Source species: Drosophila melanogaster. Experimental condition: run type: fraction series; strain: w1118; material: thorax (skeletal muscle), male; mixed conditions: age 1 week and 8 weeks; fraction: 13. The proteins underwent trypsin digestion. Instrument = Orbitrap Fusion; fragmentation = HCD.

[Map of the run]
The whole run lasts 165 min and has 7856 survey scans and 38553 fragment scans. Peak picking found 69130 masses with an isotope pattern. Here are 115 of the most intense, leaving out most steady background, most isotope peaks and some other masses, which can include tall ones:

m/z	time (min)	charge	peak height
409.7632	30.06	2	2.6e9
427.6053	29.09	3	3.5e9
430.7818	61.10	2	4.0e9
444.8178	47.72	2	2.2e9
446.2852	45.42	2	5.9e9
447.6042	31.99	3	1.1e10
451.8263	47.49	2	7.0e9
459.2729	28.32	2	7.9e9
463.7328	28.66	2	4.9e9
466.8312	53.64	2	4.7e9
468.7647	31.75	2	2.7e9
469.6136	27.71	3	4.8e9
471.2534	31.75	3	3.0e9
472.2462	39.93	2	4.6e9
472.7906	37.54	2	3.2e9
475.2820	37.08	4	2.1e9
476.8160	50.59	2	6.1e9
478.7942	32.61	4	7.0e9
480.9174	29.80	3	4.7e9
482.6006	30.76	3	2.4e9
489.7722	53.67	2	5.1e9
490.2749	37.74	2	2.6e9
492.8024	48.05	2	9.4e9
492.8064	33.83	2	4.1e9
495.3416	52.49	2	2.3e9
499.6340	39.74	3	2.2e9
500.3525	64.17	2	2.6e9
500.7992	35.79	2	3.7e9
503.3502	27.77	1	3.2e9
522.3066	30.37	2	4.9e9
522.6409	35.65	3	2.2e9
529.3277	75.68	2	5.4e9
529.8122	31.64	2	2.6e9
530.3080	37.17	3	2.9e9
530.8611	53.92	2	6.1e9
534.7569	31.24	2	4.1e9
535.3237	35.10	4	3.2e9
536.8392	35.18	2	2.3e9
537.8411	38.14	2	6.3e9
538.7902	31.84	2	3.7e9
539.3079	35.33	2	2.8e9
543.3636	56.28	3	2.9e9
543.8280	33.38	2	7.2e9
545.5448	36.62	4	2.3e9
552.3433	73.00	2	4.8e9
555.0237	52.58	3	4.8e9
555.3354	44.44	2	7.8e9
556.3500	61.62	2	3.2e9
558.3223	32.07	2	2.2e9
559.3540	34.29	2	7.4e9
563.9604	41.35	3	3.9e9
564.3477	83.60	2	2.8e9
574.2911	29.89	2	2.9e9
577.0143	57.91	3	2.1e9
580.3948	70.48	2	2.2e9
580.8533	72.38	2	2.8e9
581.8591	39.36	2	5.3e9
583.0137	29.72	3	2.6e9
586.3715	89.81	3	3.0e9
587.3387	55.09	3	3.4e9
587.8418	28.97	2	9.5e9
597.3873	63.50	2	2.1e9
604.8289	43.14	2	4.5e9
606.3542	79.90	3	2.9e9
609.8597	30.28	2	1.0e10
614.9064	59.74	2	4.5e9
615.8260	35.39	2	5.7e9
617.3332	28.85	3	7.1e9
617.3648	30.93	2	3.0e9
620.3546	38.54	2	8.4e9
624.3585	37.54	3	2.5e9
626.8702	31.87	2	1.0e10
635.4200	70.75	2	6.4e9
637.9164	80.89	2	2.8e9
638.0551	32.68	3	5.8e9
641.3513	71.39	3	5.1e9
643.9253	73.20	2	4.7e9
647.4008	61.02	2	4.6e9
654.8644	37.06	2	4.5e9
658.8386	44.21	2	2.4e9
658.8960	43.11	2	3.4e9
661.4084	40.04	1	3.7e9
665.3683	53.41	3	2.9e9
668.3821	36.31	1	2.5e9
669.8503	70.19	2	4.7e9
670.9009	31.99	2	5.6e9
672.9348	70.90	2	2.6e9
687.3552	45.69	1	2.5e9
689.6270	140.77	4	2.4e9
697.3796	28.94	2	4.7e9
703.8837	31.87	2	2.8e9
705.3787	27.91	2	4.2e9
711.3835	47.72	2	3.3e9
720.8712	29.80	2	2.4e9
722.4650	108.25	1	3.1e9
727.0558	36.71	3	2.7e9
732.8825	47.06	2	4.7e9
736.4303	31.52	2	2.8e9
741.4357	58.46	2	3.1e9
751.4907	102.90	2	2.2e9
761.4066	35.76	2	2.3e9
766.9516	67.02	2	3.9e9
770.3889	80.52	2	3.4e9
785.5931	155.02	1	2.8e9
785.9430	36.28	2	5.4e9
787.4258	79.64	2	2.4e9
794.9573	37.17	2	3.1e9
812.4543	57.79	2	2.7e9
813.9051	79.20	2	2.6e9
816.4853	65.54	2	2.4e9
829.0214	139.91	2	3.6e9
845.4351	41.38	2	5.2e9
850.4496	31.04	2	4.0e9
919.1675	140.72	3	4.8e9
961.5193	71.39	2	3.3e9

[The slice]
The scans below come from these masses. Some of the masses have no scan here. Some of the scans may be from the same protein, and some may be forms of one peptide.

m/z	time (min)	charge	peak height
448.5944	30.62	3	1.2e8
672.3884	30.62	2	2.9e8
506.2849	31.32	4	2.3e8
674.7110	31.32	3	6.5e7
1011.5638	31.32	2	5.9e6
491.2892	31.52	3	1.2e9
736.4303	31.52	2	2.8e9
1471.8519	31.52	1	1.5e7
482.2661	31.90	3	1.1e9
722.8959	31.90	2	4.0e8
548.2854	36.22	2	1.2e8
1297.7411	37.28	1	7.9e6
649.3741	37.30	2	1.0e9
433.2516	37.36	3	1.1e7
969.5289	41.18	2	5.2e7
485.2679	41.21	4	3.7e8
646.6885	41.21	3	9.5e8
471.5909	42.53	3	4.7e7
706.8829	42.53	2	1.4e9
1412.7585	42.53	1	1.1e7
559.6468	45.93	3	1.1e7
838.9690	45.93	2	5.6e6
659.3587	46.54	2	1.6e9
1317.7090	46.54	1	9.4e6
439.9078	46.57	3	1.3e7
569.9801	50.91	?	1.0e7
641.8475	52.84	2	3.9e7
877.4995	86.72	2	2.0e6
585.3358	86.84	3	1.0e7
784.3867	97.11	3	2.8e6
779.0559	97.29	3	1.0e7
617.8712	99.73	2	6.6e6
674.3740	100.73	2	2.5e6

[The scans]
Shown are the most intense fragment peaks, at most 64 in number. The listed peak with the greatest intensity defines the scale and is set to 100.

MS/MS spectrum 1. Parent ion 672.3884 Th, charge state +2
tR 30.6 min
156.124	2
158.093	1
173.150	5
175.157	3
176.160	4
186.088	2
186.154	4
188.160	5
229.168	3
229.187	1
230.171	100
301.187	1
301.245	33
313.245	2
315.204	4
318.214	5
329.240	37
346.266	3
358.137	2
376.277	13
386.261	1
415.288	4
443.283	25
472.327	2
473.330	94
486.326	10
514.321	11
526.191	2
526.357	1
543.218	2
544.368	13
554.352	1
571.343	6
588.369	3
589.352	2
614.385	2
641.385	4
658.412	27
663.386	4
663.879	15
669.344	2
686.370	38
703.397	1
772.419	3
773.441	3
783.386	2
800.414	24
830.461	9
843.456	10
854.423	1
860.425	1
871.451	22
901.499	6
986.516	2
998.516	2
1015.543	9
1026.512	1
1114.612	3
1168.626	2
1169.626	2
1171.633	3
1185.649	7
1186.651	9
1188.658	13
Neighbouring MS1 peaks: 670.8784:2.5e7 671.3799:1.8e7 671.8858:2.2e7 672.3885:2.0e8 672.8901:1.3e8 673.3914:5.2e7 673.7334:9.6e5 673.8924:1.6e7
Ions assigned: y(1) at 376.277 | y(2) at 473.330 | y(3) at 544.368 | y(4) at 658.412 | y(5) at 773.441 | y(6) at 830.461 | y(7) at 901.499 | y(8) at 1015.543 | b(1) at 329.240 | b(2) at 443.283 | b(3) at 514.321 | b(4) at 571.343 | b(5) at 686.370 | b(6) at 800.414 | b(7) at 871.451 | y(3)-H2O at 526.357 | y(4)-NH3 at 641.385 | y(8)-NH3 at 998.516 | b(5)-NH3 at 669.344 | b(6)-NH3 at 783.386 | b(7)-NH3 at 854.423 | a(1) at 301.245 | a(2) at 415.288 | a(3) at 486.326 | a(6) at 772.419 | a(7) at 843.456 | precursor-H2O^2 at 663.386 | precursor-NH3^2 at 663.879 | internal NA-CO at 158.093 | internal NA at 186.088 | internal NAGD at 358.137 | tag ion at 230.171
Sequence: [+229.1629]-VNAGDNAPK[+229.1629]
Assignment confidence: secure

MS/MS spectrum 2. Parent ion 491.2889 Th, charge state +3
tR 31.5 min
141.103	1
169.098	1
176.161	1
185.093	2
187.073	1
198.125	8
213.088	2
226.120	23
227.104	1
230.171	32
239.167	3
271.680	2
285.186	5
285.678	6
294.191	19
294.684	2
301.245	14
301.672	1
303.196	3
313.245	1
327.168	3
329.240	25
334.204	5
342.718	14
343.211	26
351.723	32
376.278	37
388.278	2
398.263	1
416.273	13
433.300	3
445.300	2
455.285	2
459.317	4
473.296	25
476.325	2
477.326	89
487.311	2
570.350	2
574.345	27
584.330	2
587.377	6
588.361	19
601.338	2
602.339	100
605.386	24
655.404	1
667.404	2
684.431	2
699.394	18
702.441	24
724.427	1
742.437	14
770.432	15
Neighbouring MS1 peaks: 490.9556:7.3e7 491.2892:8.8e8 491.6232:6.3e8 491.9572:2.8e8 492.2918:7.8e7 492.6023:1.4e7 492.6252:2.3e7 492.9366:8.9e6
Ions assigned: y(1) at 376.278 | y(2) at 477.326 | y(2)^2 at 239.167 | y(3) at 605.386 | y(3)^2 at 303.196 | y(4) at 702.441 | y(4)^2 at 351.723 | b(1) at 329.240 | b(2) at 416.273 | b(3) at 473.296 | b(4) at 602.339 | b(5) at 699.394 | b(6) at 770.432 | y(2)-H2O at 459.317 | y(3)-H2O at 587.377 | y(3)-NH3 at 588.361 | y(3)-H2O^2 at 294.191 | y(3)-NH3^2 at 294.684 | y(4)-H2O at 684.431 | y(4)-H2O^2 at 342.718 | y(4)-NH3^2 at 343.211 | b(2)-H2O at 398.263 | b(3)-H2O at 455.285 | b(4)-H2O at 584.330 | a(1) at 301.245 | a(2) at 388.278 | a(3) at 445.300 | a(4) at 574.345 | a(6) at 742.437 | internal PA-CO at 141.103 | internal PA at 169.098 | internal GE at 187.073 | internal PQ-CO at 198.125 | internal PQ at 226.120 | internal EP at 227.104 | internal PQT at 327.168 | tag ion at 230.171
Sequence: [+229.1629]-VSGEPAPQTK[+229.1629]
Assignment confidence: secure

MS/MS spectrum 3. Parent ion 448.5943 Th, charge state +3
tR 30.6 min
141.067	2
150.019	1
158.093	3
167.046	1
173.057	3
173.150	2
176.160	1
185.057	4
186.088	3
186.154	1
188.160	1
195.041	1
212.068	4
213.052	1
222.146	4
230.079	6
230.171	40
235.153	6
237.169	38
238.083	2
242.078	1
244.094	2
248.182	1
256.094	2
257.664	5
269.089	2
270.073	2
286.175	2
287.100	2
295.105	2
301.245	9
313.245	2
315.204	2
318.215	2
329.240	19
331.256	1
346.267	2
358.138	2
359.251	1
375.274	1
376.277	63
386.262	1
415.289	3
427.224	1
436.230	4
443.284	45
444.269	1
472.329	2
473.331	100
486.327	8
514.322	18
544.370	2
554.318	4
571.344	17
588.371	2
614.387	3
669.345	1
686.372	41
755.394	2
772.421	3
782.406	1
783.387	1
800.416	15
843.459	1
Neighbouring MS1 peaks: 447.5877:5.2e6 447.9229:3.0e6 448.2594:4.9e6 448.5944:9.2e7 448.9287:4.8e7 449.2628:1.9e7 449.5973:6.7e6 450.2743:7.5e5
The same neutral mass as scan 1, at another charge and at about the same time. Shared peaks include that scan's b(2), b(3), b(4), b(5), b(6), y(1), y(2) and y(3).
Ions assigned: y(1) at 376.277 | y(2) at 473.331 | y(2)^2 at 237.169 | y(3) at 544.370 | b(1) at 329.240 | b(2) at 443.284 | b(3) at 514.322 | b(4) at 571.344 | b(5) at 686.372 | b(6) at 800.416 | y(1)-NH3 at 359.251 | b(4)-NH3 at 554.318 | b(5)-NH3 at 669.345 | b(6)-H2O at 782.406 | b(6)-NH3 at 783.387 | a(1) at 301.245 | a(2) at 415.289 | a(3) at 486.327 | a(6) at 772.421 | internal NA-CO at 158.093 | internal GD at 173.057 | internal NA at 186.088 | internal DN at 230.079 | internal AGD at 244.094 | internal GDN at 287.100 | internal NAGD at 358.138 | tag ion at 230.171
Sequence: [+229.1629]-VNAGDNAPK[+229.1629]
Assignment confidence: secure

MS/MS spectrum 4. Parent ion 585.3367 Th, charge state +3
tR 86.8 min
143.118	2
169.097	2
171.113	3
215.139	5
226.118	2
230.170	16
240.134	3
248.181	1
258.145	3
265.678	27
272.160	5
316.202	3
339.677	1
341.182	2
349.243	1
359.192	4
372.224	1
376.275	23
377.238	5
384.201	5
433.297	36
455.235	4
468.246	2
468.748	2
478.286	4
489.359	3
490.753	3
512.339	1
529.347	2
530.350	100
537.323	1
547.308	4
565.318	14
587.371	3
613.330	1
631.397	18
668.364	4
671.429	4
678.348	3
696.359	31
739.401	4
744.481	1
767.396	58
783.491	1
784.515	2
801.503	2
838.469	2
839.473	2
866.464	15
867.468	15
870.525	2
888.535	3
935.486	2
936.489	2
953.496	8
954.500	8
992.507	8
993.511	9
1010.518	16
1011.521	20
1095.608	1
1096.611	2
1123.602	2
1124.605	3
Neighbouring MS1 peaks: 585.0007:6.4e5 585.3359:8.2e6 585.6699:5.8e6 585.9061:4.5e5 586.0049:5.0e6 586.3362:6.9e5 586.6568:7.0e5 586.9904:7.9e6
Ions assigned: y(1) at 376.275 | y(2) at 433.297 | y(3) at 530.350 | y(3)^2 at 265.678 | y(4) at 631.397 | y(4)^2 at 316.202 | y(5) at 744.481 | y(6) at 801.503 | y(7) at 888.535 | b(1) at 377.238 | b(2) at 478.286 | b(3) at 565.318 | b(4) at 696.359 | b(5) at 767.396 | b(6) at 866.464 | b(7) at 953.496 | b(8) at 1010.518 | b(9) at 1123.602 | y(3)-H2O at 512.339 | y(6)-H2O at 783.491 | y(7)-H2O at 870.525 | b(3)-H2O at 547.308 | b(4)-H2O at 678.348 | b(7)-H2O at 935.486 | b(8)-H2O at 992.507 | a(1) at 349.243 | a(3) at 537.323 | a(4) at 668.364 | a(5) at 739.401 | a(6) at 838.469 | a(9) at 1095.608 | internal AV-CO at 143.118 | internal AV at 171.113 | internal LT at 215.139 | internal AVS-H2O at 240.134 | internal AVS at 258.145 | internal GLT at 272.160 | internal SGLT at 359.192 | tag ion at 230.170 | a(6) isotope at 839.473 | b(6) isotope at 867.468 | b(7)-H2O isotope at 936.489 | b(7) isotope at 954.500 | b(8)-H2O isotope at 993.511 | b(8) isotope at 1011.521 | a(9) isotope at 1096.611
Sequence: [+229.1629]-FTSMAVSGLTPGK[+229.1629]
Assignment confidence: secure

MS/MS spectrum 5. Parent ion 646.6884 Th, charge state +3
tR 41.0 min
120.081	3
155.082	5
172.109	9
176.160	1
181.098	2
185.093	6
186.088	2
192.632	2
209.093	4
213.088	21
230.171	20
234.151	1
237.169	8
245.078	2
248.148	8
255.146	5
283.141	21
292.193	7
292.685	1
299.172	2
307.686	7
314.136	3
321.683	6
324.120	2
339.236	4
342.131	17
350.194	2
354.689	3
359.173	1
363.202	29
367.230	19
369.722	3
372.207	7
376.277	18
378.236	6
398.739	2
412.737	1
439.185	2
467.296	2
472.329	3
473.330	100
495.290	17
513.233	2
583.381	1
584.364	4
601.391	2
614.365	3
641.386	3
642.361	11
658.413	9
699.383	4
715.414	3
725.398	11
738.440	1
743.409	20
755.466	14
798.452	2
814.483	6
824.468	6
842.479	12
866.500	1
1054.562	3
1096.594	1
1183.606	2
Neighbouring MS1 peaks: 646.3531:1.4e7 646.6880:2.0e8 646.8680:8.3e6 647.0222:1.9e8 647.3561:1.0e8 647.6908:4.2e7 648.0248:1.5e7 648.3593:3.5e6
Ions assigned: y(1) at 376.277 | y(2) at 473.330 | y(2)^2 at 237.169 | y(3) at 601.391 | y(4) at 658.413 | y(5) at 755.466 | y(5)^2 at 378.236 | y(8) at 1096.594 | b(1) at 367.230 | b(2) at 495.290 | b(2)^2 at 248.148 | b(3) at 642.361 | b(3)^2 at 321.683 | b(4) at 743.409 | b(4)^2 at 372.207 | b(5) at 842.479 | b(7) at 1054.562 | b(8) at 1183.606 | y(3)-H2O at 583.381 | y(3)-NH3 at 584.364 | y(3)-NH3^2 at 292.685 | y(4)-NH3 at 641.386 | y(5)-NH3 at 738.440 | y(5)-NH3^2 at 369.722 | y(6)-H2O at 866.500 | b(4)-H2O at 725.398 | b(4)-H2O^2 at 363.202 | b(5)-H2O at 824.468 | b(5)-H2O^2 at 412.737 | a(1) at 339.236 | a(2) at 467.296 | a(3) at 614.365 | a(4) at 715.414 | a(5) at 814.483 | internal PG at 155.082 | internal PD-CO at 185.093 | internal GQ at 186.088 | internal PD at 213.088 | internal DE at 245.078 | internal PGQ at 283.141 | internal PDE-H2O at 324.120 | internal PDE at 342.131 | internal PDEP at 439.185 | imm F at 120.081 | tag ion at 230.171
Sequence: [+229.1629]-HQFTVPDEPGQPK[+229.1629]
Assignment confidence: secure

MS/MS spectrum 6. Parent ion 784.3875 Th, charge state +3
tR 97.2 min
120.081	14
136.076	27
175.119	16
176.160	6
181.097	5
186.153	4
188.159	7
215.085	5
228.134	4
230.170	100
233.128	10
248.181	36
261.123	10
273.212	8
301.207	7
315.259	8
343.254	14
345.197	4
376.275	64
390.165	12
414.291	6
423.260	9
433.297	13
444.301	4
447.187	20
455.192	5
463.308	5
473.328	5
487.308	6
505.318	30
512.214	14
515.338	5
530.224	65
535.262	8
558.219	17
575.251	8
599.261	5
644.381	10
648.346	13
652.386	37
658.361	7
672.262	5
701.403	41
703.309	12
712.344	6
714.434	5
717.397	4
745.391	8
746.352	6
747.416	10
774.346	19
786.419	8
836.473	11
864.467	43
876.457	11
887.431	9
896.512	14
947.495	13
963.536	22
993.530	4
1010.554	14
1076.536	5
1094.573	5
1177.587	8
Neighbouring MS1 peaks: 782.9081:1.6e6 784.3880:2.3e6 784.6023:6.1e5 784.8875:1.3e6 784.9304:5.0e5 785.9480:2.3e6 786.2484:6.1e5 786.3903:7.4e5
Ions assigned: y(1) at 175.119 | y(4) at 599.261 | y(5) at 712.344 | b(1) at 343.254 | b(2) at 444.301 | b(3) at 515.338 | b(4) at 644.381 | b(5) at 701.403 | b(6) at 864.467 | b(7) at 963.536 | y(4)-CH4SO at 535.262 | y(5)-CH4SO at 648.346 | y(6)-CH4SO at 747.416 | y(7)-CH4SO at 876.457 | y(8)-CH4SO at 947.495 | y(9)-CH4SO at 1076.536 | y(10)-CH4SO at 1177.587 | a(1) at 315.259 | a(6) at 836.473 | imm Y at 136.076 | tag ion at 230.170
Sequence: [+229.1629]-ITAEGYVM[+15.9949]TEAEVINYM[+15.9949]R
Assignment confidence: secure

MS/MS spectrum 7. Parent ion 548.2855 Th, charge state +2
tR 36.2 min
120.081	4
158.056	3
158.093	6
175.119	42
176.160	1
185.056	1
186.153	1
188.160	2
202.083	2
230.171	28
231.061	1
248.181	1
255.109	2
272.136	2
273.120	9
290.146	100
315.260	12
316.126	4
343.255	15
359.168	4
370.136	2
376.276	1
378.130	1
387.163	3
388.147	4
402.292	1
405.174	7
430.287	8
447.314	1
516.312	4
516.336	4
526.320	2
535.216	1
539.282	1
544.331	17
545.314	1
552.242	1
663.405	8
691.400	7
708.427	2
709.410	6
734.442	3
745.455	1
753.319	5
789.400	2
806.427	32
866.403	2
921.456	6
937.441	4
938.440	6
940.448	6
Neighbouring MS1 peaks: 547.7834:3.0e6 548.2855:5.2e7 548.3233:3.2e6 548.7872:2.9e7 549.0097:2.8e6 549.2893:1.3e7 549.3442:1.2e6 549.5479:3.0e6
Ions assigned: y(1) at 175.119 | y(2) at 290.146 | y(3) at 405.174 | y(4) at 552.242 | y(6) at 753.319 | b(1) at 343.255 | b(2) at 430.287 | b(3) at 544.331 | b(4) at 691.400 | b(5) at 806.427 | b(6) at 921.456 | y(1)-NH3 at 158.093 | y(2)-H2O at 272.136 | y(2)-NH3 at 273.120 | y(3)-H2O at 387.163 | y(3)-NH3 at 388.147 | y(4)-NH3 at 535.216 | b(3)-H2O at 526.320 | b(5)-NH3 at 789.400 | a(1) at 315.260 | a(2) at 402.292 | a(3) at 516.336 | a(4) at 663.405 | precursor-H2O^2 at 539.282 | internal SN at 202.083 | internal DD at 231.061 | internal FDD at 378.130 | imm F at 120.081 | tag ion at 230.171
Sequence: [+229.1629]-ISNFDDR
Assignment confidence: secure

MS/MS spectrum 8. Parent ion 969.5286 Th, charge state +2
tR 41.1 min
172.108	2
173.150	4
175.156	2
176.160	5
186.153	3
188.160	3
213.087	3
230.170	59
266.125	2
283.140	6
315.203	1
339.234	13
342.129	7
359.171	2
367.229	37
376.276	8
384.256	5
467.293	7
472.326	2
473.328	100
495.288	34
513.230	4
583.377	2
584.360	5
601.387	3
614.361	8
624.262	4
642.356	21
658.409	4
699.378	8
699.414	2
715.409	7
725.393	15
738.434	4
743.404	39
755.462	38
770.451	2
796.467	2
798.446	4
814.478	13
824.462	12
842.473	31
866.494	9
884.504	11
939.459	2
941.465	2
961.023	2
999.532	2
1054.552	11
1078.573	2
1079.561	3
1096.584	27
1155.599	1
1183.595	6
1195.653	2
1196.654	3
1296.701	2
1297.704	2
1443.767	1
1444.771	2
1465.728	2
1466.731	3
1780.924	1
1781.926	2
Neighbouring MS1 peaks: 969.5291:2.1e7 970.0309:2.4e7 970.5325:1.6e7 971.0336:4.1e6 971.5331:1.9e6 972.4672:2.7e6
The same neutral mass as scan 5, at another charge and at about the same time. Recurring here: scan 5's b(7), b(8), y(1), y(2), y(3), y(4), y(5) and y(8).
Ions assigned: y(1) at 376.276 | y(2) at 473.328 | y(3) at 601.387 | y(4) at 658.409 | y(5) at 755.462 | y(6) at 884.504 | y(7) at 999.532 | y(8) at 1096.584 | y(9) at 1195.653 | y(10) at 1296.701 | y(11) at 1443.767 | b(1) at 367.229 | b(2) at 495.288 | b(3) at 642.356 | b(4) at 743.404 | b(5) at 842.473 | b(7) at 1054.552 | b(8) at 1183.595 | b(11) at 1465.728 | y(3)-H2O at 583.377 | y(3)-NH3 at 584.360 | y(5)-NH3 at 738.434 | y(6)-H2O at 866.494 | y(8)-H2O at 1078.573 | y(8)-NH3 at 1079.561 | b(4)-H2O at 725.393 | b(5)-H2O at 824.462 | a(1) at 339.234 | a(2) at 467.293 | a(3) at 614.361 | a(4) at 715.409 | a(5) at 814.478 | a(8) at 1155.599 | precursor-NH3^2 at 961.023 | internal PD at 213.087 | internal PGQ at 283.140 | internal PDE at 342.129 | internal PDEPGQ at 624.262 | tag ion at 230.170 | y(9) isotope at 1196.654 | y(10) isotope at 1297.704 | y(11) isotope at 1444.771 | b(11) isotope at 1466.731
Sequence: [+229.1629]-HQFTVPDEPGQPK[+229.1629]
Assignment confidence: secure

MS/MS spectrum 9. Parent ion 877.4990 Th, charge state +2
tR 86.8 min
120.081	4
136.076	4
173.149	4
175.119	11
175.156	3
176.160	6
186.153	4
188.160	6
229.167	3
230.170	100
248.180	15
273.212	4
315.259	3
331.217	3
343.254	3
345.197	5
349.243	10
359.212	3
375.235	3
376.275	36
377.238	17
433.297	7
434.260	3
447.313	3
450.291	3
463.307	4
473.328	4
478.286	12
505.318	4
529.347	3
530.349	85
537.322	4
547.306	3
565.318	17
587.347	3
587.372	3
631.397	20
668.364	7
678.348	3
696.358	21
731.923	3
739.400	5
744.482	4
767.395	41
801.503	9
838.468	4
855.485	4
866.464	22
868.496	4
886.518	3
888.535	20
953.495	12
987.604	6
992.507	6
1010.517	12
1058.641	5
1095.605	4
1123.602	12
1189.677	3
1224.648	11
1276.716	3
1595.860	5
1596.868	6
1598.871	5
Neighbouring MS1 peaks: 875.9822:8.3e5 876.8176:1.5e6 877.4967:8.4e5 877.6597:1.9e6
Same neutral mass as scan 4, at another charge and at about the same time. The peaks in common include that scan's b(9), y(1), y(2), y(3), y(4), y(5), y(6) and y(7).
Ions assigned: y(1) at 376.275 | y(2) at 433.297 | y(3) at 530.349 | y(4) at 631.397 | y(5) at 744.482 | y(6) at 801.503 | y(7) at 888.535 | y(8) at 987.604 | y(9) at 1058.641 | y(10) at 1189.677 | y(11) at 1276.716 | b(1) at 377.238 | b(2) at 478.286 | b(3) at 565.318 | b(4) at 696.358 | b(5) at 767.395 | b(6) at 866.464 | b(7) at 953.495 | b(8) at 1010.517 | b(9) at 1123.602 | b(10) at 1224.648 | b(3)-H2O at 547.306 | b(4)-H2O at 678.348 | b(8)-H2O at 992.507 | a(1) at 349.243 | a(2) at 450.291 | a(3) at 537.322 | a(4) at 668.364 | a(5) at 739.400 | a(6) at 838.468 | a(9) at 1095.605 | precursor-H2O^2 at 868.496 | imm F at 120.081 | tag ion at 230.170
Sequence: [+229.1629]-FTSMAVSGLTPGK[+229.1629]
Assignment confidence: secure

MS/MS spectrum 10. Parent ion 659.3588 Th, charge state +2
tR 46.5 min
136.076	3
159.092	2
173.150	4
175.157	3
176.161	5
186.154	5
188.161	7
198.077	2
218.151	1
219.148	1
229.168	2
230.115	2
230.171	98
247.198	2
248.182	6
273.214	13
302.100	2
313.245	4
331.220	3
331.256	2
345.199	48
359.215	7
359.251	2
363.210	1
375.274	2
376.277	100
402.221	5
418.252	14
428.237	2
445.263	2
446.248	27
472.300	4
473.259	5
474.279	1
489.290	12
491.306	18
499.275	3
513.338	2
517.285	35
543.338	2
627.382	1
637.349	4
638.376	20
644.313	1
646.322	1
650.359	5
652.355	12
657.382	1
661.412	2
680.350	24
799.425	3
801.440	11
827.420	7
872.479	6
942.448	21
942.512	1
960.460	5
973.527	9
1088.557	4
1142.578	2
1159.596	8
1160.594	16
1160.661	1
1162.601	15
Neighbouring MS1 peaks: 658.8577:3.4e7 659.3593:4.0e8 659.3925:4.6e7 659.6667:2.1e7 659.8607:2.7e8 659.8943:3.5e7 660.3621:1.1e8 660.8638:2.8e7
Ions assigned: y(1) at 376.277 | y(2) at 491.306 | y(3) at 638.376 | y(4) at 801.440 | y(5) at 872.479 | y(6) at 973.527 | b(1) at 345.199 | b(2) at 446.248 | b(3) at 517.285 | b(4) at 680.350 | b(5) at 827.420 | b(6) at 942.448 | y(1)-NH3 at 359.251 | y(2)-NH3 at 474.279 | b(2)-H2O at 428.237 | b(3)-H2O at 499.275 | a(2) at 418.252 | a(3) at 489.290 | a(4) at 652.355 | a(5) at 799.425 | precursor-H2O^2 at 650.359 | imm Y at 136.076 | tag ion at 230.171
Sequence: [+229.1629]-DTAYFDK[+229.1629]
Assignment confidence: secure

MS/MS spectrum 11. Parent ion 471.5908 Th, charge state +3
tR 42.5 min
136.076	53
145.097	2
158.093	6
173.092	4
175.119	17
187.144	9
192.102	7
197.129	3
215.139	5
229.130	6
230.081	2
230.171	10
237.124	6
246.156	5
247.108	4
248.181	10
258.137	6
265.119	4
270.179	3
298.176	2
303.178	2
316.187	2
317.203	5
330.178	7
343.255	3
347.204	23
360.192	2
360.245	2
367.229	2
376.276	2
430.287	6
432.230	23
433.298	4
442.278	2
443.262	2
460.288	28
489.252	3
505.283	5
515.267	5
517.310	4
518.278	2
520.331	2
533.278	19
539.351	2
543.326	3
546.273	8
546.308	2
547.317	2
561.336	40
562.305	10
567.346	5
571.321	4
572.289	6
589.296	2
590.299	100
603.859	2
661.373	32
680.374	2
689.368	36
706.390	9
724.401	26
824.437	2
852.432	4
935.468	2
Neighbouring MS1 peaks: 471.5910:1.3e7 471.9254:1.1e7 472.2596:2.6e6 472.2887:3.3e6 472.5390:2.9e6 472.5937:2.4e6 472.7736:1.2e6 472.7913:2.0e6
Ions assigned: y(1) at 175.119 | y(2) at 246.156 | y(3) at 347.204 | y(4) at 460.288 | y(5) at 561.336 | y(6) at 724.401 | b(1) at 317.203 | b(2) at 432.230 | b(3) at 533.278 | b(4) at 590.299 | b(5) at 689.368 | b(6) at 852.432 | y(1)-NH3 at 158.093 | y(2)-NH3 at 229.130 | y(3)-NH3 at 330.178 | y(4)-H2O at 442.278 | y(4)-NH3 at 443.262 | y(5)-H2O at 543.326 | y(6)-H2O at 706.390 | b(3)-H2O at 515.267 | b(4)-H2O at 572.289 | b(7)-H2O at 935.468 | a(3) at 505.283 | a(4) at 562.305 | a(5) at 661.373 | a(6) at 824.437 | internal TA-CO at 145.097 | internal TA at 173.092 | internal TL-CO at 187.144 | internal TL-H2O at 197.129 | internal TL at 215.139 | internal YT-CO at 237.124 | internal YT-H2O at 247.108 | internal YT at 265.119 | internal TLT-H2O at 298.176 | internal TLT at 316.187 | imm Y at 136.076 | tag ion at 230.171
Sequence: [+229.1629]-SDTGVYTLTAR
Assignment confidence: secure

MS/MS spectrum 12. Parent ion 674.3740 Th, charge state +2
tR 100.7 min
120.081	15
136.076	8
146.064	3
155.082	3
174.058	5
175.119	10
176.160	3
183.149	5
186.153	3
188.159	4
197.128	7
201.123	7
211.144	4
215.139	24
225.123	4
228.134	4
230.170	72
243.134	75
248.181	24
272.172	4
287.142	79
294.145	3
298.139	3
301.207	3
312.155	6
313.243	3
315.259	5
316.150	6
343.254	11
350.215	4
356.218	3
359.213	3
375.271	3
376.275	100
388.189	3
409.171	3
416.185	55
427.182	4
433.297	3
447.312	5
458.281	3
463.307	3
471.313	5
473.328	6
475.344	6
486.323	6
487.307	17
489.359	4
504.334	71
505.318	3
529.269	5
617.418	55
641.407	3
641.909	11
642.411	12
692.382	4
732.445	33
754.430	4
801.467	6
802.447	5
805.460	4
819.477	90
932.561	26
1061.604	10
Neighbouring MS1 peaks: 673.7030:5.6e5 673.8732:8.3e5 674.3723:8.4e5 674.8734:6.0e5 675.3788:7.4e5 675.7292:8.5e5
Ions assigned: y(1) at 376.275 | y(2) at 504.334 | y(3) at 617.418 | y(4) at 732.445 | y(5) at 819.477 | y(6) at 932.561 | y(7) at 1061.604 | b(1) at 174.058 | b(2) at 287.142 | b(3) at 416.185 | b(4) at 529.269 | y(2)-H2O at 486.323 | y(2)-NH3 at 487.307 | y(5)-H2O at 801.467 | y(5)-NH3 at 802.447 | a(1) at 146.064 | a(3) at 388.189 | internal IS at 201.123 | internal IE-CO at 215.139 | internal IE-H2O at 225.123 | internal IE at 243.134 | internal ISD-H2O at 298.139 | internal ISD at 316.150 | internal IEI at 356.218 | tag ion at 230.170
Sequence: [+42.0106]-MIEISDLQK[+229.1629]
Assignment confidence: secure

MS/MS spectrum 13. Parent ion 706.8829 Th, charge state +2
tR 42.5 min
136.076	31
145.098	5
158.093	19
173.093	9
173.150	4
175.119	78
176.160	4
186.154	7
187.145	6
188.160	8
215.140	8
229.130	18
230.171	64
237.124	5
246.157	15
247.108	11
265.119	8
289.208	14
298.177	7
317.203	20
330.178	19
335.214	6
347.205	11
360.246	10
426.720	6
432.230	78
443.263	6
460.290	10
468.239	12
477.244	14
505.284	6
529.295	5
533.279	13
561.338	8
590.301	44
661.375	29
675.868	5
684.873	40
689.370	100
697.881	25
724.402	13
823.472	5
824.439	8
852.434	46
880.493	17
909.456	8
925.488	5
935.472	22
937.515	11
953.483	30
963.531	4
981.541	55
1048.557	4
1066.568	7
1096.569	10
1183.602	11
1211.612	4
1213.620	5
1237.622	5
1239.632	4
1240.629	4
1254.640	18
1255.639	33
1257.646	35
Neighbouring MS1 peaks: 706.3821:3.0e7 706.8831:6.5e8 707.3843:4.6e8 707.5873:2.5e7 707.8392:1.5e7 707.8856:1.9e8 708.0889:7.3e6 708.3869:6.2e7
The same neutral mass as scan 11, in a different charge state and at about the same time. Shared peaks include that scan's b(5), b(6), y(1), y(2), y(3), y(4), y(5) and y(6).
Ions assigned: y(1) at 175.119 | y(2) at 246.157 | y(3) at 347.205 | y(4) at 460.290 | y(5) at 561.338 | y(6) at 724.402 | y(7) at 823.472 | y(8) at 880.493 | y(9) at 981.541 | y(10) at 1096.569 | b(1) at 317.203 | b(2) at 432.230 | b(3) at 533.279 | b(4) at 590.301 | b(5) at 689.370 | b(6) at 852.434 | b(7) at 953.483 | b(8) at 1066.568 | y(1)-NH3 at 158.093 | y(2)-NH3 at 229.130 | y(3)-NH3 at 330.178 | y(4)-NH3 at 443.263 | y(9)-H2O at 963.531 | b(7)-H2O at 935.472 | b(8)-H2O at 1048.557 | a(1) at 289.208 | a(3) at 505.284 | a(5) at 661.375 | a(6) at 824.439 | a(7) at 925.488 | precursor-H2O^2 at 697.881 | internal TA-CO at 145.098 | internal TA at 173.093 | internal TL-CO at 187.145 | internal TL at 215.140 | internal YT-CO at 237.124 | internal YT-H2O at 247.108 | internal YT at 265.119 | imm Y at 136.076 | tag ion at 230.171
Sequence: [+229.1629]-SDTGVYTLTAR
Assignment confidence: secure

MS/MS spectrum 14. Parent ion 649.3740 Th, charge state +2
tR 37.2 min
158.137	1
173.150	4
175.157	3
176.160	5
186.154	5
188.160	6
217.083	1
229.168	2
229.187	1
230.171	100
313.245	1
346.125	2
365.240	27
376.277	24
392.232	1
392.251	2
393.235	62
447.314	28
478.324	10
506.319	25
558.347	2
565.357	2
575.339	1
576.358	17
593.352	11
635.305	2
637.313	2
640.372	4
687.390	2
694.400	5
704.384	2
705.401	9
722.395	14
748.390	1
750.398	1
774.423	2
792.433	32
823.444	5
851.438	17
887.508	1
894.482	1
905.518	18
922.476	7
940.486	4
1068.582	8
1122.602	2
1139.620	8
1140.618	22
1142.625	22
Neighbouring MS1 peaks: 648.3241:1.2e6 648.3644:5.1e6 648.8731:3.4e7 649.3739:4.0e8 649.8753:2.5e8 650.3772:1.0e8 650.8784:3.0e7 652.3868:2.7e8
Ions assigned: y(1) at 376.277 | y(2) at 447.314 | y(3) at 576.358 | y(4) at 705.401 | y(5) at 792.433 | y(6) at 905.518 | b(1) at 393.235 | b(2) at 506.319 | b(3) at 593.352 | b(4) at 722.395 | b(5) at 851.438 | b(6) at 922.476 | y(3)-H2O at 558.347 | y(4)-H2O at 687.390 | y(5)-H2O at 774.423 | y(6)-H2O at 887.508 | b(3)-H2O at 575.339 | b(4)-H2O at 704.384 | a(1) at 365.240 | a(2) at 478.324 | a(3) at 565.357 | a(4) at 694.400 | a(5) at 823.444 | a(6) at 894.482 | precursor-H2O^2 at 640.372 | internal SE at 217.083 | internal SEE at 346.125 | tag ion at 230.171
Sequence: [+229.1629]-YISEEAK[+229.1629]
Assignment confidence: secure

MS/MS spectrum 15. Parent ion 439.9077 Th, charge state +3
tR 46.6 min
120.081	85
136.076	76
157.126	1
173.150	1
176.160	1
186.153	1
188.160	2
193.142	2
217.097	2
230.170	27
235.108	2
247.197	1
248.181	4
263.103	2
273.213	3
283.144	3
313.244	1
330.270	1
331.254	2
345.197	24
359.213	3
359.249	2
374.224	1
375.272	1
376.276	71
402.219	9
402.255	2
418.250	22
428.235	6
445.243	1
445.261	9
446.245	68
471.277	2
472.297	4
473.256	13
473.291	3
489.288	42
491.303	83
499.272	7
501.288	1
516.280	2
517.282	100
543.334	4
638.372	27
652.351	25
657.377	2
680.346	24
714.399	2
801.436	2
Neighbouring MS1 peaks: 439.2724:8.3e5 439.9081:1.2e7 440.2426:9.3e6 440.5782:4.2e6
The same neutral mass as scan 10, in a different charge state and at about the same time. Shared peaks include that scan's b(1), b(2), b(3), b(4), y(1), y(2), y(3) and y(4).
Ions assigned: y(1) at 376.276 | y(2) at 491.303 | y(3) at 638.372 | y(4) at 801.436 | b(1) at 345.197 | b(2) at 446.245 | b(3) at 517.282 | b(4) at 680.346 | y(1)-NH3 at 359.249 | y(2)-H2O at 473.291 | b(2)-H2O at 428.235 | b(3)-H2O at 499.272 | a(2) at 418.250 | a(3) at 489.288 | a(4) at 652.351 | internal AY at 235.108 | internal FD at 263.103 | imm F at 120.081 | imm Y at 136.076 | tag ion at 230.170
Sequence: [+229.1629]-DTAYFDK[+229.1629]
Assignment confidence: secure

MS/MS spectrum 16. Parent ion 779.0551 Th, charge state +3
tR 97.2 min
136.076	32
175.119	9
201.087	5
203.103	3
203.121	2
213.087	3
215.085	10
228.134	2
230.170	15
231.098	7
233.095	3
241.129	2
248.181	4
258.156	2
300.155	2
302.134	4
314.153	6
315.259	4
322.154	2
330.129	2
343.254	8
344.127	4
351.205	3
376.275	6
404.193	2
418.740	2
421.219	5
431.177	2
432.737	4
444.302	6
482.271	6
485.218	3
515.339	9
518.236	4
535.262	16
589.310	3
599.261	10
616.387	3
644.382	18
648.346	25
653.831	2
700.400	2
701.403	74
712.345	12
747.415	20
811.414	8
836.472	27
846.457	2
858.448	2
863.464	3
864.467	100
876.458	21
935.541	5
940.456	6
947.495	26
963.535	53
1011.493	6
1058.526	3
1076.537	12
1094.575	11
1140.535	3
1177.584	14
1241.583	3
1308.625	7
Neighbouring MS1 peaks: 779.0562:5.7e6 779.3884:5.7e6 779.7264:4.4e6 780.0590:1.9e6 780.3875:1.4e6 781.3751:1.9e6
Against scan 6, this peptide measures about 16.00 Da lighter. Recurring here: scan 6's b(3), b(4), b(5), b(6), b(7), y(1), y(4) and y(5).
Ions assigned: y(1) at 175.119 | y(2) at 322.154 | y(3) at 485.218 | y(4) at 599.261 | y(5) at 712.345 | y(6) at 811.414 | y(7) at 940.456 | y(8) at 1011.493 | y(9) at 1140.535 | y(10) at 1241.583 | b(1) at 343.254 | b(2) at 444.302 | b(3) at 515.339 | b(4) at 644.382 | b(5) at 701.403 | b(6) at 864.467 | b(7) at 963.535 | b(8) at 1094.575 | y(2)-CH4SO at 258.156 | y(3)-CH4SO at 421.219 | y(4)-CH4SO at 535.262 | y(5)-CH4SO at 648.346 | y(6)-CH4SO at 747.415 | y(7)-CH4SO at 876.458 | y(8)-CH4SO at 947.495 | y(9)-CH4SO at 1076.537 | y(10)-CH4SO at 1177.584 | y(11)-CH4SO at 1308.625 | b(6)-H2O at 846.457 | a(1) at 315.259 | a(4) at 616.387 | a(6) at 836.472 | a(7) at 935.541 | internal AE at 201.087 | internal TE-CO at 203.103 | internal TE-H2O at 213.087 | internal MT-H2O at 215.085 | internal IN at 228.134 | internal TE at 231.098 | internal MT at 233.095 | internal AEV at 300.155 | internal TAE at 302.134 | internal EAE at 330.129 | internal TEAE at 431.177 | imm Y at 136.076 | tag ion at 230.170
Sequence: [+229.1629]-ITAEGYVMTEAEVINYM[+15.9949]R
Assignment confidence: secure

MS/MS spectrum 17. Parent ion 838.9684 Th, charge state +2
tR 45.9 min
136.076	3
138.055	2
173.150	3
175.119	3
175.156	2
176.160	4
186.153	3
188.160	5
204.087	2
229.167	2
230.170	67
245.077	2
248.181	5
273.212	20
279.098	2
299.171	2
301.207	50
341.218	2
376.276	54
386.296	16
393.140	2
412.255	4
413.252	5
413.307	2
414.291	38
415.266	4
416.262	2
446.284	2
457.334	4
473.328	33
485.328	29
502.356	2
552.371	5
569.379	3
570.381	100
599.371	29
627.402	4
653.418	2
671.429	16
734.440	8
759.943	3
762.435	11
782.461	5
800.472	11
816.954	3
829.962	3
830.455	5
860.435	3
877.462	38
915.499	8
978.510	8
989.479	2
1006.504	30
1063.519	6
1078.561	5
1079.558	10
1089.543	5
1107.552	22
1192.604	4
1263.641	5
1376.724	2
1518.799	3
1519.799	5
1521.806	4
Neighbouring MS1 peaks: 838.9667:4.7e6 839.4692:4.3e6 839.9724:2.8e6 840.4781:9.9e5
Ions assigned: y(1) at 376.276 | y(2) at 473.328 | y(3) at 570.381 | y(4) at 671.429 | y(5) at 800.472 | y(6) at 915.499 | y(7) at 1078.561 | y(8) at 1192.604 | y(9) at 1263.641 | y(10) at 1376.724 | b(1) at 301.207 | b(2) at 414.291 | b(3) at 485.328 | b(4) at 599.371 | b(5) at 762.435 | b(6) at 877.462 | b(7) at 1006.504 | b(8) at 1107.552 | y(3)-H2O at 552.371 | y(4)-H2O at 653.418 | y(5)-H2O at 782.461 | b(6)-NH3 at 860.435 | b(7)-NH3 at 989.479 | b(8)-H2O at 1089.543 | a(1) at 273.212 | a(2) at 386.296 | a(3) at 457.334 | a(5) at 734.440 | a(7) at 978.510 | a(8) at 1079.558 | precursor-H2O^2 at 829.962 | precursor-NH3^2 at 830.455 | internal DE at 245.077 | internal YD at 279.098 | internal IAN at 299.171 | internal NYD at 393.140 | imm Y at 136.076 | tag ion at 230.170
Sequence: [+229.1629]-AIANYDETPPK[+229.1629]
Assignment confidence: secure

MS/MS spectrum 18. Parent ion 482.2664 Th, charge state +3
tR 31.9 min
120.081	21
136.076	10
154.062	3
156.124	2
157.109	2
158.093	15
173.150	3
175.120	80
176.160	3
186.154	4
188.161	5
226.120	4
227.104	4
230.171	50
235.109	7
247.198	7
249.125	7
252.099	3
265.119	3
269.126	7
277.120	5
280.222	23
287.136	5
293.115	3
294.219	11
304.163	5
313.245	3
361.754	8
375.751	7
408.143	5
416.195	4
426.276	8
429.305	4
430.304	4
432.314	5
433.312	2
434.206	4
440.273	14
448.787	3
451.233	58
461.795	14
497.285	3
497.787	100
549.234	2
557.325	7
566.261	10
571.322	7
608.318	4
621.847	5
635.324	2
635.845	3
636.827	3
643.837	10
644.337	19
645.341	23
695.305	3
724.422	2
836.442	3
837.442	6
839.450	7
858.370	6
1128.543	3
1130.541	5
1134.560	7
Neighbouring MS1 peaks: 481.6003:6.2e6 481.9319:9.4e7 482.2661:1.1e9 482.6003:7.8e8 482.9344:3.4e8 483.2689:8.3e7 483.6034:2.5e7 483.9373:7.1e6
Ions assigned: y(1) at 175.120 | y(2) at 304.163 | y(3) at 451.233 | y(3)^2 at 226.120 | y(4) at 566.261 | y(5) at 695.305 | y(6) at 858.370 | b(1)^2 at 294.219 | b(2)^2 at 375.751 | b(3)^2 at 440.273 | b(4)^2 at 497.787 | b(5)^2 at 571.322 | b(6)^2 at 635.845 | y(1)-H2O at 157.109 | y(1)-NH3 at 158.093 | y(2)-NH3 at 287.136 | y(3)-NH3 at 434.206 | y(4)-NH3 at 549.234 | internal FE-CO at 249.125 | internal YE-CO at 265.119 | internal FE at 277.120 | internal YE at 293.115 | internal YED at 408.143 | imm F at 120.081 | imm Y at 136.076 | tag ion at 230.171
Sequence: [+229.1629]-K[+229.1629]YEDFER
Assignment confidence: secure

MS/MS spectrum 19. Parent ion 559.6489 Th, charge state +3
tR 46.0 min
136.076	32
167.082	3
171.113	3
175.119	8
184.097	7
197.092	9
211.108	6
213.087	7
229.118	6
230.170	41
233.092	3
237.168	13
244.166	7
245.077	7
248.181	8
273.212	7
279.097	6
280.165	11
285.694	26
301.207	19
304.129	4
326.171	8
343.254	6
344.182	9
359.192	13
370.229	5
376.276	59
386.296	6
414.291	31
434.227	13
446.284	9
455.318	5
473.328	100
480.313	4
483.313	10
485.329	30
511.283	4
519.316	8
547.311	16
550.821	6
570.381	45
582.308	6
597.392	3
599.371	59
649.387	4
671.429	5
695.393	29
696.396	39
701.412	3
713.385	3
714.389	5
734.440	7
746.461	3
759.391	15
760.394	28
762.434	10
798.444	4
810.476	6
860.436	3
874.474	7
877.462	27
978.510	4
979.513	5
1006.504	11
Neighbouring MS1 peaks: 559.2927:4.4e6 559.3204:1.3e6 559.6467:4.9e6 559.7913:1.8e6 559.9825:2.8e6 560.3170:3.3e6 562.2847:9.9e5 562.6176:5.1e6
Same neutral mass as scan 17, in a different charge state and at about the same time. Shared peaks include that scan's b(4), b(5), b(6), b(7), y(1), y(2), y(3) and y(4).
Ions assigned: y(1) at 376.276 | y(2) at 473.328 | y(2)^2 at 237.168 | y(3) at 570.381 | y(3)^2 at 285.694 | y(4) at 671.429 | b(1) at 301.207 | b(2) at 414.291 | b(3) at 485.329 | b(4) at 599.371 | b(5) at 762.434 | b(6) at 877.462 | b(7) at 1006.504 | y(2)-H2O at 455.318 | b(6)-NH3 at 860.436 | a(1) at 273.212 | a(2) at 386.296 | a(5) at 734.440 | a(7) at 978.510 | internal DE at 245.077 | internal YD at 279.097 | imm Y at 136.076 | tag ion at 230.170 | a(7) isotope at 979.513
Sequence: [+229.1629]-AIANYDETPPK[+229.1629]
Assignment confidence: secure

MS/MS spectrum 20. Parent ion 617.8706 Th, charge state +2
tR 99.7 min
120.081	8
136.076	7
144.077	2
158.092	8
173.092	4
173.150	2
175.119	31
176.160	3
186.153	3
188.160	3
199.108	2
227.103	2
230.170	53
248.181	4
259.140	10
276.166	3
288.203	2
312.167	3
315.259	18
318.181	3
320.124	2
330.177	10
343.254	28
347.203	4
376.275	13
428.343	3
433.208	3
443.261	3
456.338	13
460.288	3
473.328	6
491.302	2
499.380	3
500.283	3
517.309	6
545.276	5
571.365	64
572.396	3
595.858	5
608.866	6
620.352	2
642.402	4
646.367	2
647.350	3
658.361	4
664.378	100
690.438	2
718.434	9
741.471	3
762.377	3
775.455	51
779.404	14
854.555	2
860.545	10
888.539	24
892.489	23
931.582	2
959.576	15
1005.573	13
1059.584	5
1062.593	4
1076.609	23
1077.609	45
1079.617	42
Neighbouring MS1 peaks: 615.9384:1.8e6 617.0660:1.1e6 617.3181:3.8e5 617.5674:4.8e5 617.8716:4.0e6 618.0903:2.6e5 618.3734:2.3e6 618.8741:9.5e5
Ions assigned: y(1) at 175.119 | y(2) at 276.166 | y(3) at 347.203 | y(4) at 460.288 | y(5) at 517.309 | y(6) at 664.378 | y(7) at 779.404 | y(8) at 892.489 | b(1) at 343.254 | b(2) at 456.338 | b(3) at 571.365 | b(4) at 718.434 | b(5) at 775.455 | b(6) at 888.539 | b(7) at 959.576 | y(1)-NH3 at 158.092 | y(2)-NH3 at 259.140 | y(3)-NH3 at 330.177 | y(4)-NH3 at 443.261 | y(5)-NH3 at 500.283 | y(6)-H2O at 646.367 | y(6)-NH3 at 647.350 | y(7)-NH3 at 762.377 | a(1) at 315.259 | a(2) at 428.343 | a(4) at 690.438 | a(6) at 860.545 | a(7) at 931.582 | precursor-H2O^2 at 608.866 | internal AT at 173.092 | internal FGL at 318.181 | internal DFG at 320.124 | internal IDFG at 433.208 | imm F at 120.081 | tag ion at 230.170
Sequence: [+229.1629]-LIDFGLATR
Assignment confidence: secure

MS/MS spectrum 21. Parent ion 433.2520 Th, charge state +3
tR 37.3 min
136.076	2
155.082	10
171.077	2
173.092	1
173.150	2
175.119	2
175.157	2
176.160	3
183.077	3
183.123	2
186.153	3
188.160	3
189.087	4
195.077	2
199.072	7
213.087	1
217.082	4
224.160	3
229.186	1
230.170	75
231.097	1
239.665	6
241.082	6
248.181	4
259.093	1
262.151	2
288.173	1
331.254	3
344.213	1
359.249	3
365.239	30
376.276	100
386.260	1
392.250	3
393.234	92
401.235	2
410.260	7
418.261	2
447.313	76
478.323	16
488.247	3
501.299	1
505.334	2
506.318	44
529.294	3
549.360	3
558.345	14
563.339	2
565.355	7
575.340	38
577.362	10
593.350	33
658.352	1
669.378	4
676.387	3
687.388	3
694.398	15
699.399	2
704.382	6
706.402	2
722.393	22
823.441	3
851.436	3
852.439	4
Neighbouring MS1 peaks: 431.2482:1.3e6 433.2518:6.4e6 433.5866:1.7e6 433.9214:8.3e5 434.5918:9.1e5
Same neutral mass as scan 14, at another charge and at about the same time. Shared peaks include scan 14's b(1), b(2), b(3), b(4), b(5), y(1) and y(2).
Ions assigned: y(1) at 376.276 | y(2) at 447.313 | y(2)^2 at 224.160 | b(1) at 393.234 | b(2) at 506.318 | b(3) at 593.350 | b(4) at 722.393 | b(5) at 851.436 | y(1)-NH3 at 359.249 | y(3)-H2O at 558.345 | y(4)-H2O at 687.388 | b(3)-H2O at 575.340 | b(4)-H2O at 704.382 | a(1) at 365.239 | a(2) at 478.323 | a(3) at 565.355 | a(4) at 694.398 | a(5) at 823.441 | internal SE-CO at 189.087 | internal SE-H2O at 199.072 | internal SE at 217.082 | internal EE-CO at 231.097 | internal EE-H2O at 241.082 | internal EE at 259.093 | imm Y at 136.076 | tag ion at 230.170
Sequence: [+229.1629]-YISEEAK[+229.1629]
Assignment confidence: secure

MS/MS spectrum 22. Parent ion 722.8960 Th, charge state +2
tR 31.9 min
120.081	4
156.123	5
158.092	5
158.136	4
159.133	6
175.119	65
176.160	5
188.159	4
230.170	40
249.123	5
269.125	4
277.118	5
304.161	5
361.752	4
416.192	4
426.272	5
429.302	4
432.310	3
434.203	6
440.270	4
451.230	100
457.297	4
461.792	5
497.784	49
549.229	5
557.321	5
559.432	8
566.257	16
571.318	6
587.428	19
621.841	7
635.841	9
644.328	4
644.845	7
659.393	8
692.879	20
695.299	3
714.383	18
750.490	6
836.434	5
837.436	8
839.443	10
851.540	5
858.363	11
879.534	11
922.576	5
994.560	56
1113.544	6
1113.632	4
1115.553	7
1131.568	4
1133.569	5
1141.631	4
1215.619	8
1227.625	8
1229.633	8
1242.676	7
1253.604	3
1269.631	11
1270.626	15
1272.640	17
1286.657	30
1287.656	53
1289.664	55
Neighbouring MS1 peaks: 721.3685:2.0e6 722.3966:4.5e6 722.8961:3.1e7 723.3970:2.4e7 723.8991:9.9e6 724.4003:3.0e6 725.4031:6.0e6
The same neutral mass as scan 18, in a different charge state and at about the same time. Recurring here: scan 18's b(5)^2, b(6)^2, y(1), y(2), y(3), y(4), y(5) and y(6).
Ions assigned: y(1) at 175.119 | y(2) at 304.161 | y(3) at 451.230 | y(4) at 566.257 | y(5) at 695.299 | y(6) at 858.363 | b(1) at 587.428 | b(2) at 750.490 | b(3) at 879.534 | b(4) at 994.560 | b(4)^2 at 497.784 | b(5) at 1141.631 | b(5)^2 at 571.318 | b(6)^2 at 635.841 | y(1)-NH3 at 158.092 | y(3)-NH3 at 434.203 | y(4)-NH3 at 549.229 | a(1) at 559.432 | a(3) at 851.540 | a(5) at 1113.632 | precursor-NH3^2 at 714.383 | internal FE-CO at 249.123 | internal FE at 277.118 | imm F at 120.081 | tag ion at 230.170
Sequence: [+229.1629]-K[+229.1629]YEDFER
Assignment confidence: secure

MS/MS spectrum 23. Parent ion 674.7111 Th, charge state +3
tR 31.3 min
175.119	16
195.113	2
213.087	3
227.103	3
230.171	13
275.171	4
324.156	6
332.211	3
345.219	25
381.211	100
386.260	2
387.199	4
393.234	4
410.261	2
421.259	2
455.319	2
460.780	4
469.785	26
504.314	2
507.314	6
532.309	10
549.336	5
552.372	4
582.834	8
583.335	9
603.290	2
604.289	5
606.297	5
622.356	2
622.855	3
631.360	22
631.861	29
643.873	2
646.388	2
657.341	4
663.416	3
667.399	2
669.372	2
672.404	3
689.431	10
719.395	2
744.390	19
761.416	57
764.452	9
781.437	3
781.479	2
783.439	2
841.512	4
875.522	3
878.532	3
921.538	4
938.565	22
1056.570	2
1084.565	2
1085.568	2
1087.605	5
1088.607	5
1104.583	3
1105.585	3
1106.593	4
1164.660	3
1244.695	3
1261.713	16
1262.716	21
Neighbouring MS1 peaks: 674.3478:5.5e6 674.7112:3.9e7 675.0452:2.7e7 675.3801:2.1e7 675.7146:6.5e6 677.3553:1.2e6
Ions assigned: y(1) at 175.119 | y(3) at 387.199 | y(5) at 841.512 | y(5)^2 at 421.259 | y(6) at 938.565 | y(6)^2 at 469.785 | y(8) at 1164.660 | y(8)^2 at 582.834 | y(9) at 1261.713 | y(9)^2 at 631.360 | b(1) at 393.234 | b(2) at 549.336 | b(2)^2 at 275.171 | b(3) at 646.388 | b(4) at 761.416 | b(4)^2 at 381.211 | b(7) at 1084.565 | y(6)-NH3 at 921.538 | y(6)-H2O^2 at 460.780 | y(9)-NH3 at 1244.695 | y(9)-H2O^2 at 622.356 | b(2)-NH3 at 532.309 | b(4)-NH3 at 744.390 | a(7) at 1056.570 | internal PP at 195.113 | internal PD at 213.087 | internal PE at 227.103 | internal PPE at 324.156 | internal PK[+229.1629] at 455.319 | internal PPK[+229.1629] at 552.372 | internal PK[+229.1629]PD at 667.399 | internal PPK[+229.1629]PD at 764.452 | internal PPEPPK[+229.1629] at 875.522 | tag ion at 230.171 | y(8)^2 isotope at 583.335 | y(9)^2 isotope at 631.861 | b(7) isotope at 1085.568 | y(9) isotope at 1262.716
Sequence: [+229.1629]-YRPDPPEPPK[+229.1629]PDR
Assignment confidence: secure

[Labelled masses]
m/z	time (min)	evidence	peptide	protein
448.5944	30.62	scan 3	[+229.1629]-VNAGDNAPK[+229.1629]	Bent, isoform F (D1YSG0)
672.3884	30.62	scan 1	[+229.1629]-VNAGDNAPK[+229.1629]	Bent, isoform F (D1YSG0)
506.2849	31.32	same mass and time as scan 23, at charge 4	[+229.1629]-YRPDPPEPPK[+229.1629]PDR	Bent, isoform F (D1YSG0)
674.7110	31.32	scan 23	[+229.1629]-YRPDPPEPPK[+229.1629]PDR	Bent, isoform F (D1YSG0)
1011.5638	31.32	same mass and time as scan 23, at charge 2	[+229.1629]-YRPDPPEPPK[+229.1629]PDR	Bent, isoform F (D1YSG0)
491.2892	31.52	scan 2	[+229.1629]-VSGEPAPQTK[+229.1629]	Bent, isoform F (D1YSG0)
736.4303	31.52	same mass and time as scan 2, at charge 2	[+229.1629]-VSGEPAPQTK[+229.1629]	Bent, isoform F (D1YSG0)
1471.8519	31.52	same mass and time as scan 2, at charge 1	[+229.1629]-VSGEPAPQTK[+229.1629]	Bent, isoform F (D1YSG0)
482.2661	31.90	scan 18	[+229.1629]-K[+229.1629]YEDFER	Bent, isoform F (D1YSG0)
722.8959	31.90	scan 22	[+229.1629]-K[+229.1629]YEDFER	Bent, isoform F (D1YSG0)
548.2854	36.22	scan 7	[+229.1629]-ISNFDDR	Bent, isoform F (D1YSG0)
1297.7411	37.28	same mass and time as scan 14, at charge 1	[+229.1629]-YISEEAK[+229.1629]	Bent, isoform F (D1YSG0)
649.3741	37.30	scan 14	[+229.1629]-YISEEAK[+229.1629]	Bent, isoform F (D1YSG0)
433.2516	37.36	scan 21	[+229.1629]-YISEEAK[+229.1629]	Bent, isoform F (D1YSG0)
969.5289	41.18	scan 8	[+229.1629]-HQFTVPDEPGQPK[+229.1629]	Bent, isoform F (D1YSG0)
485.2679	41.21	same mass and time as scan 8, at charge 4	[+229.1629]-HQFTVPDEPGQPK[+229.1629]	Bent, isoform F (D1YSG0)
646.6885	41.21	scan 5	[+229.1629]-HQFTVPDEPGQPK[+229.1629]	Bent, isoform F (D1YSG0)
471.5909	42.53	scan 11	[+229.1629]-SDTGVYTLTAR	Bent, isoform F (D1YSG0)
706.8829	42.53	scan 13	[+229.1629]-SDTGVYTLTAR	Bent, isoform F (D1YSG0)
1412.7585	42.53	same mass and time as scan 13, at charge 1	[+229.1629]-SDTGVYTLTAR	Bent, isoform F (D1YSG0)
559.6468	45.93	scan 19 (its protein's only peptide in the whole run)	[+229.1629]-AIANYDETPPK[+229.1629]	Mipp2 (rests on one peptide)
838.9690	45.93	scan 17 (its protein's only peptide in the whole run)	[+229.1629]-AIANYDETPPK[+229.1629]	Mipp2 (rests on one peptide)
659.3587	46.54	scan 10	[+229.1629]-DTAYFDK[+229.1629]	Bent, isoform F (D1YSG0)
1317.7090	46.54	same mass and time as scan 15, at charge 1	[+229.1629]-DTAYFDK[+229.1629]	Bent, isoform F (D1YSG0)
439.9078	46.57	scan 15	[+229.1629]-DTAYFDK[+229.1629]	Bent, isoform F (D1YSG0)
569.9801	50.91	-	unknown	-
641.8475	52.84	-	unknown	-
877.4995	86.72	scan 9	[+229.1629]-FTSMAVSGLTPGK[+229.1629]	Bent, isoform F (D1YSG0)
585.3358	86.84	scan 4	[+229.1629]-FTSMAVSGLTPGK[+229.1629]	Bent, isoform F (D1YSG0)
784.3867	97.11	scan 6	[+229.1629]-ITAEGYVM[+15.9949]TEAEVINYM[+15.9949]R	Bent, isoform F (D1YSG0)
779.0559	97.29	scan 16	[+229.1629]-ITAEGYVMTEAEVINYM[+15.9949]R	Bent, isoform F (D1YSG0)
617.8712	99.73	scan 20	[+229.1629]-LIDFGLATR	Bent, isoform F (D1YSG0)
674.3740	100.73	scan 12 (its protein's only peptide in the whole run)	[+42.0106]-MIEISDLQK[+229.1629]	Uncharacterized protein, isoform B (Q59E43) (rests on one peptide)

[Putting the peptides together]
- Scans 1, 2, 3, 4, 5, 6, 7, 8, 9, 10, 11, 13, 14, 15, 16, 18, 20, 21, 22 and 23: 12 peptides of Bent, isoform F (bt, D1YSG0). These scans cover residues 5003-5012, 5325-5331, 5342-5352, 6457-6469, 7045-7057, 7751-7757, 7891-7903, 8075-8092, 8128-8136, 8212-8218, 8270-8276 and 8733-8741 of its 8933 residues.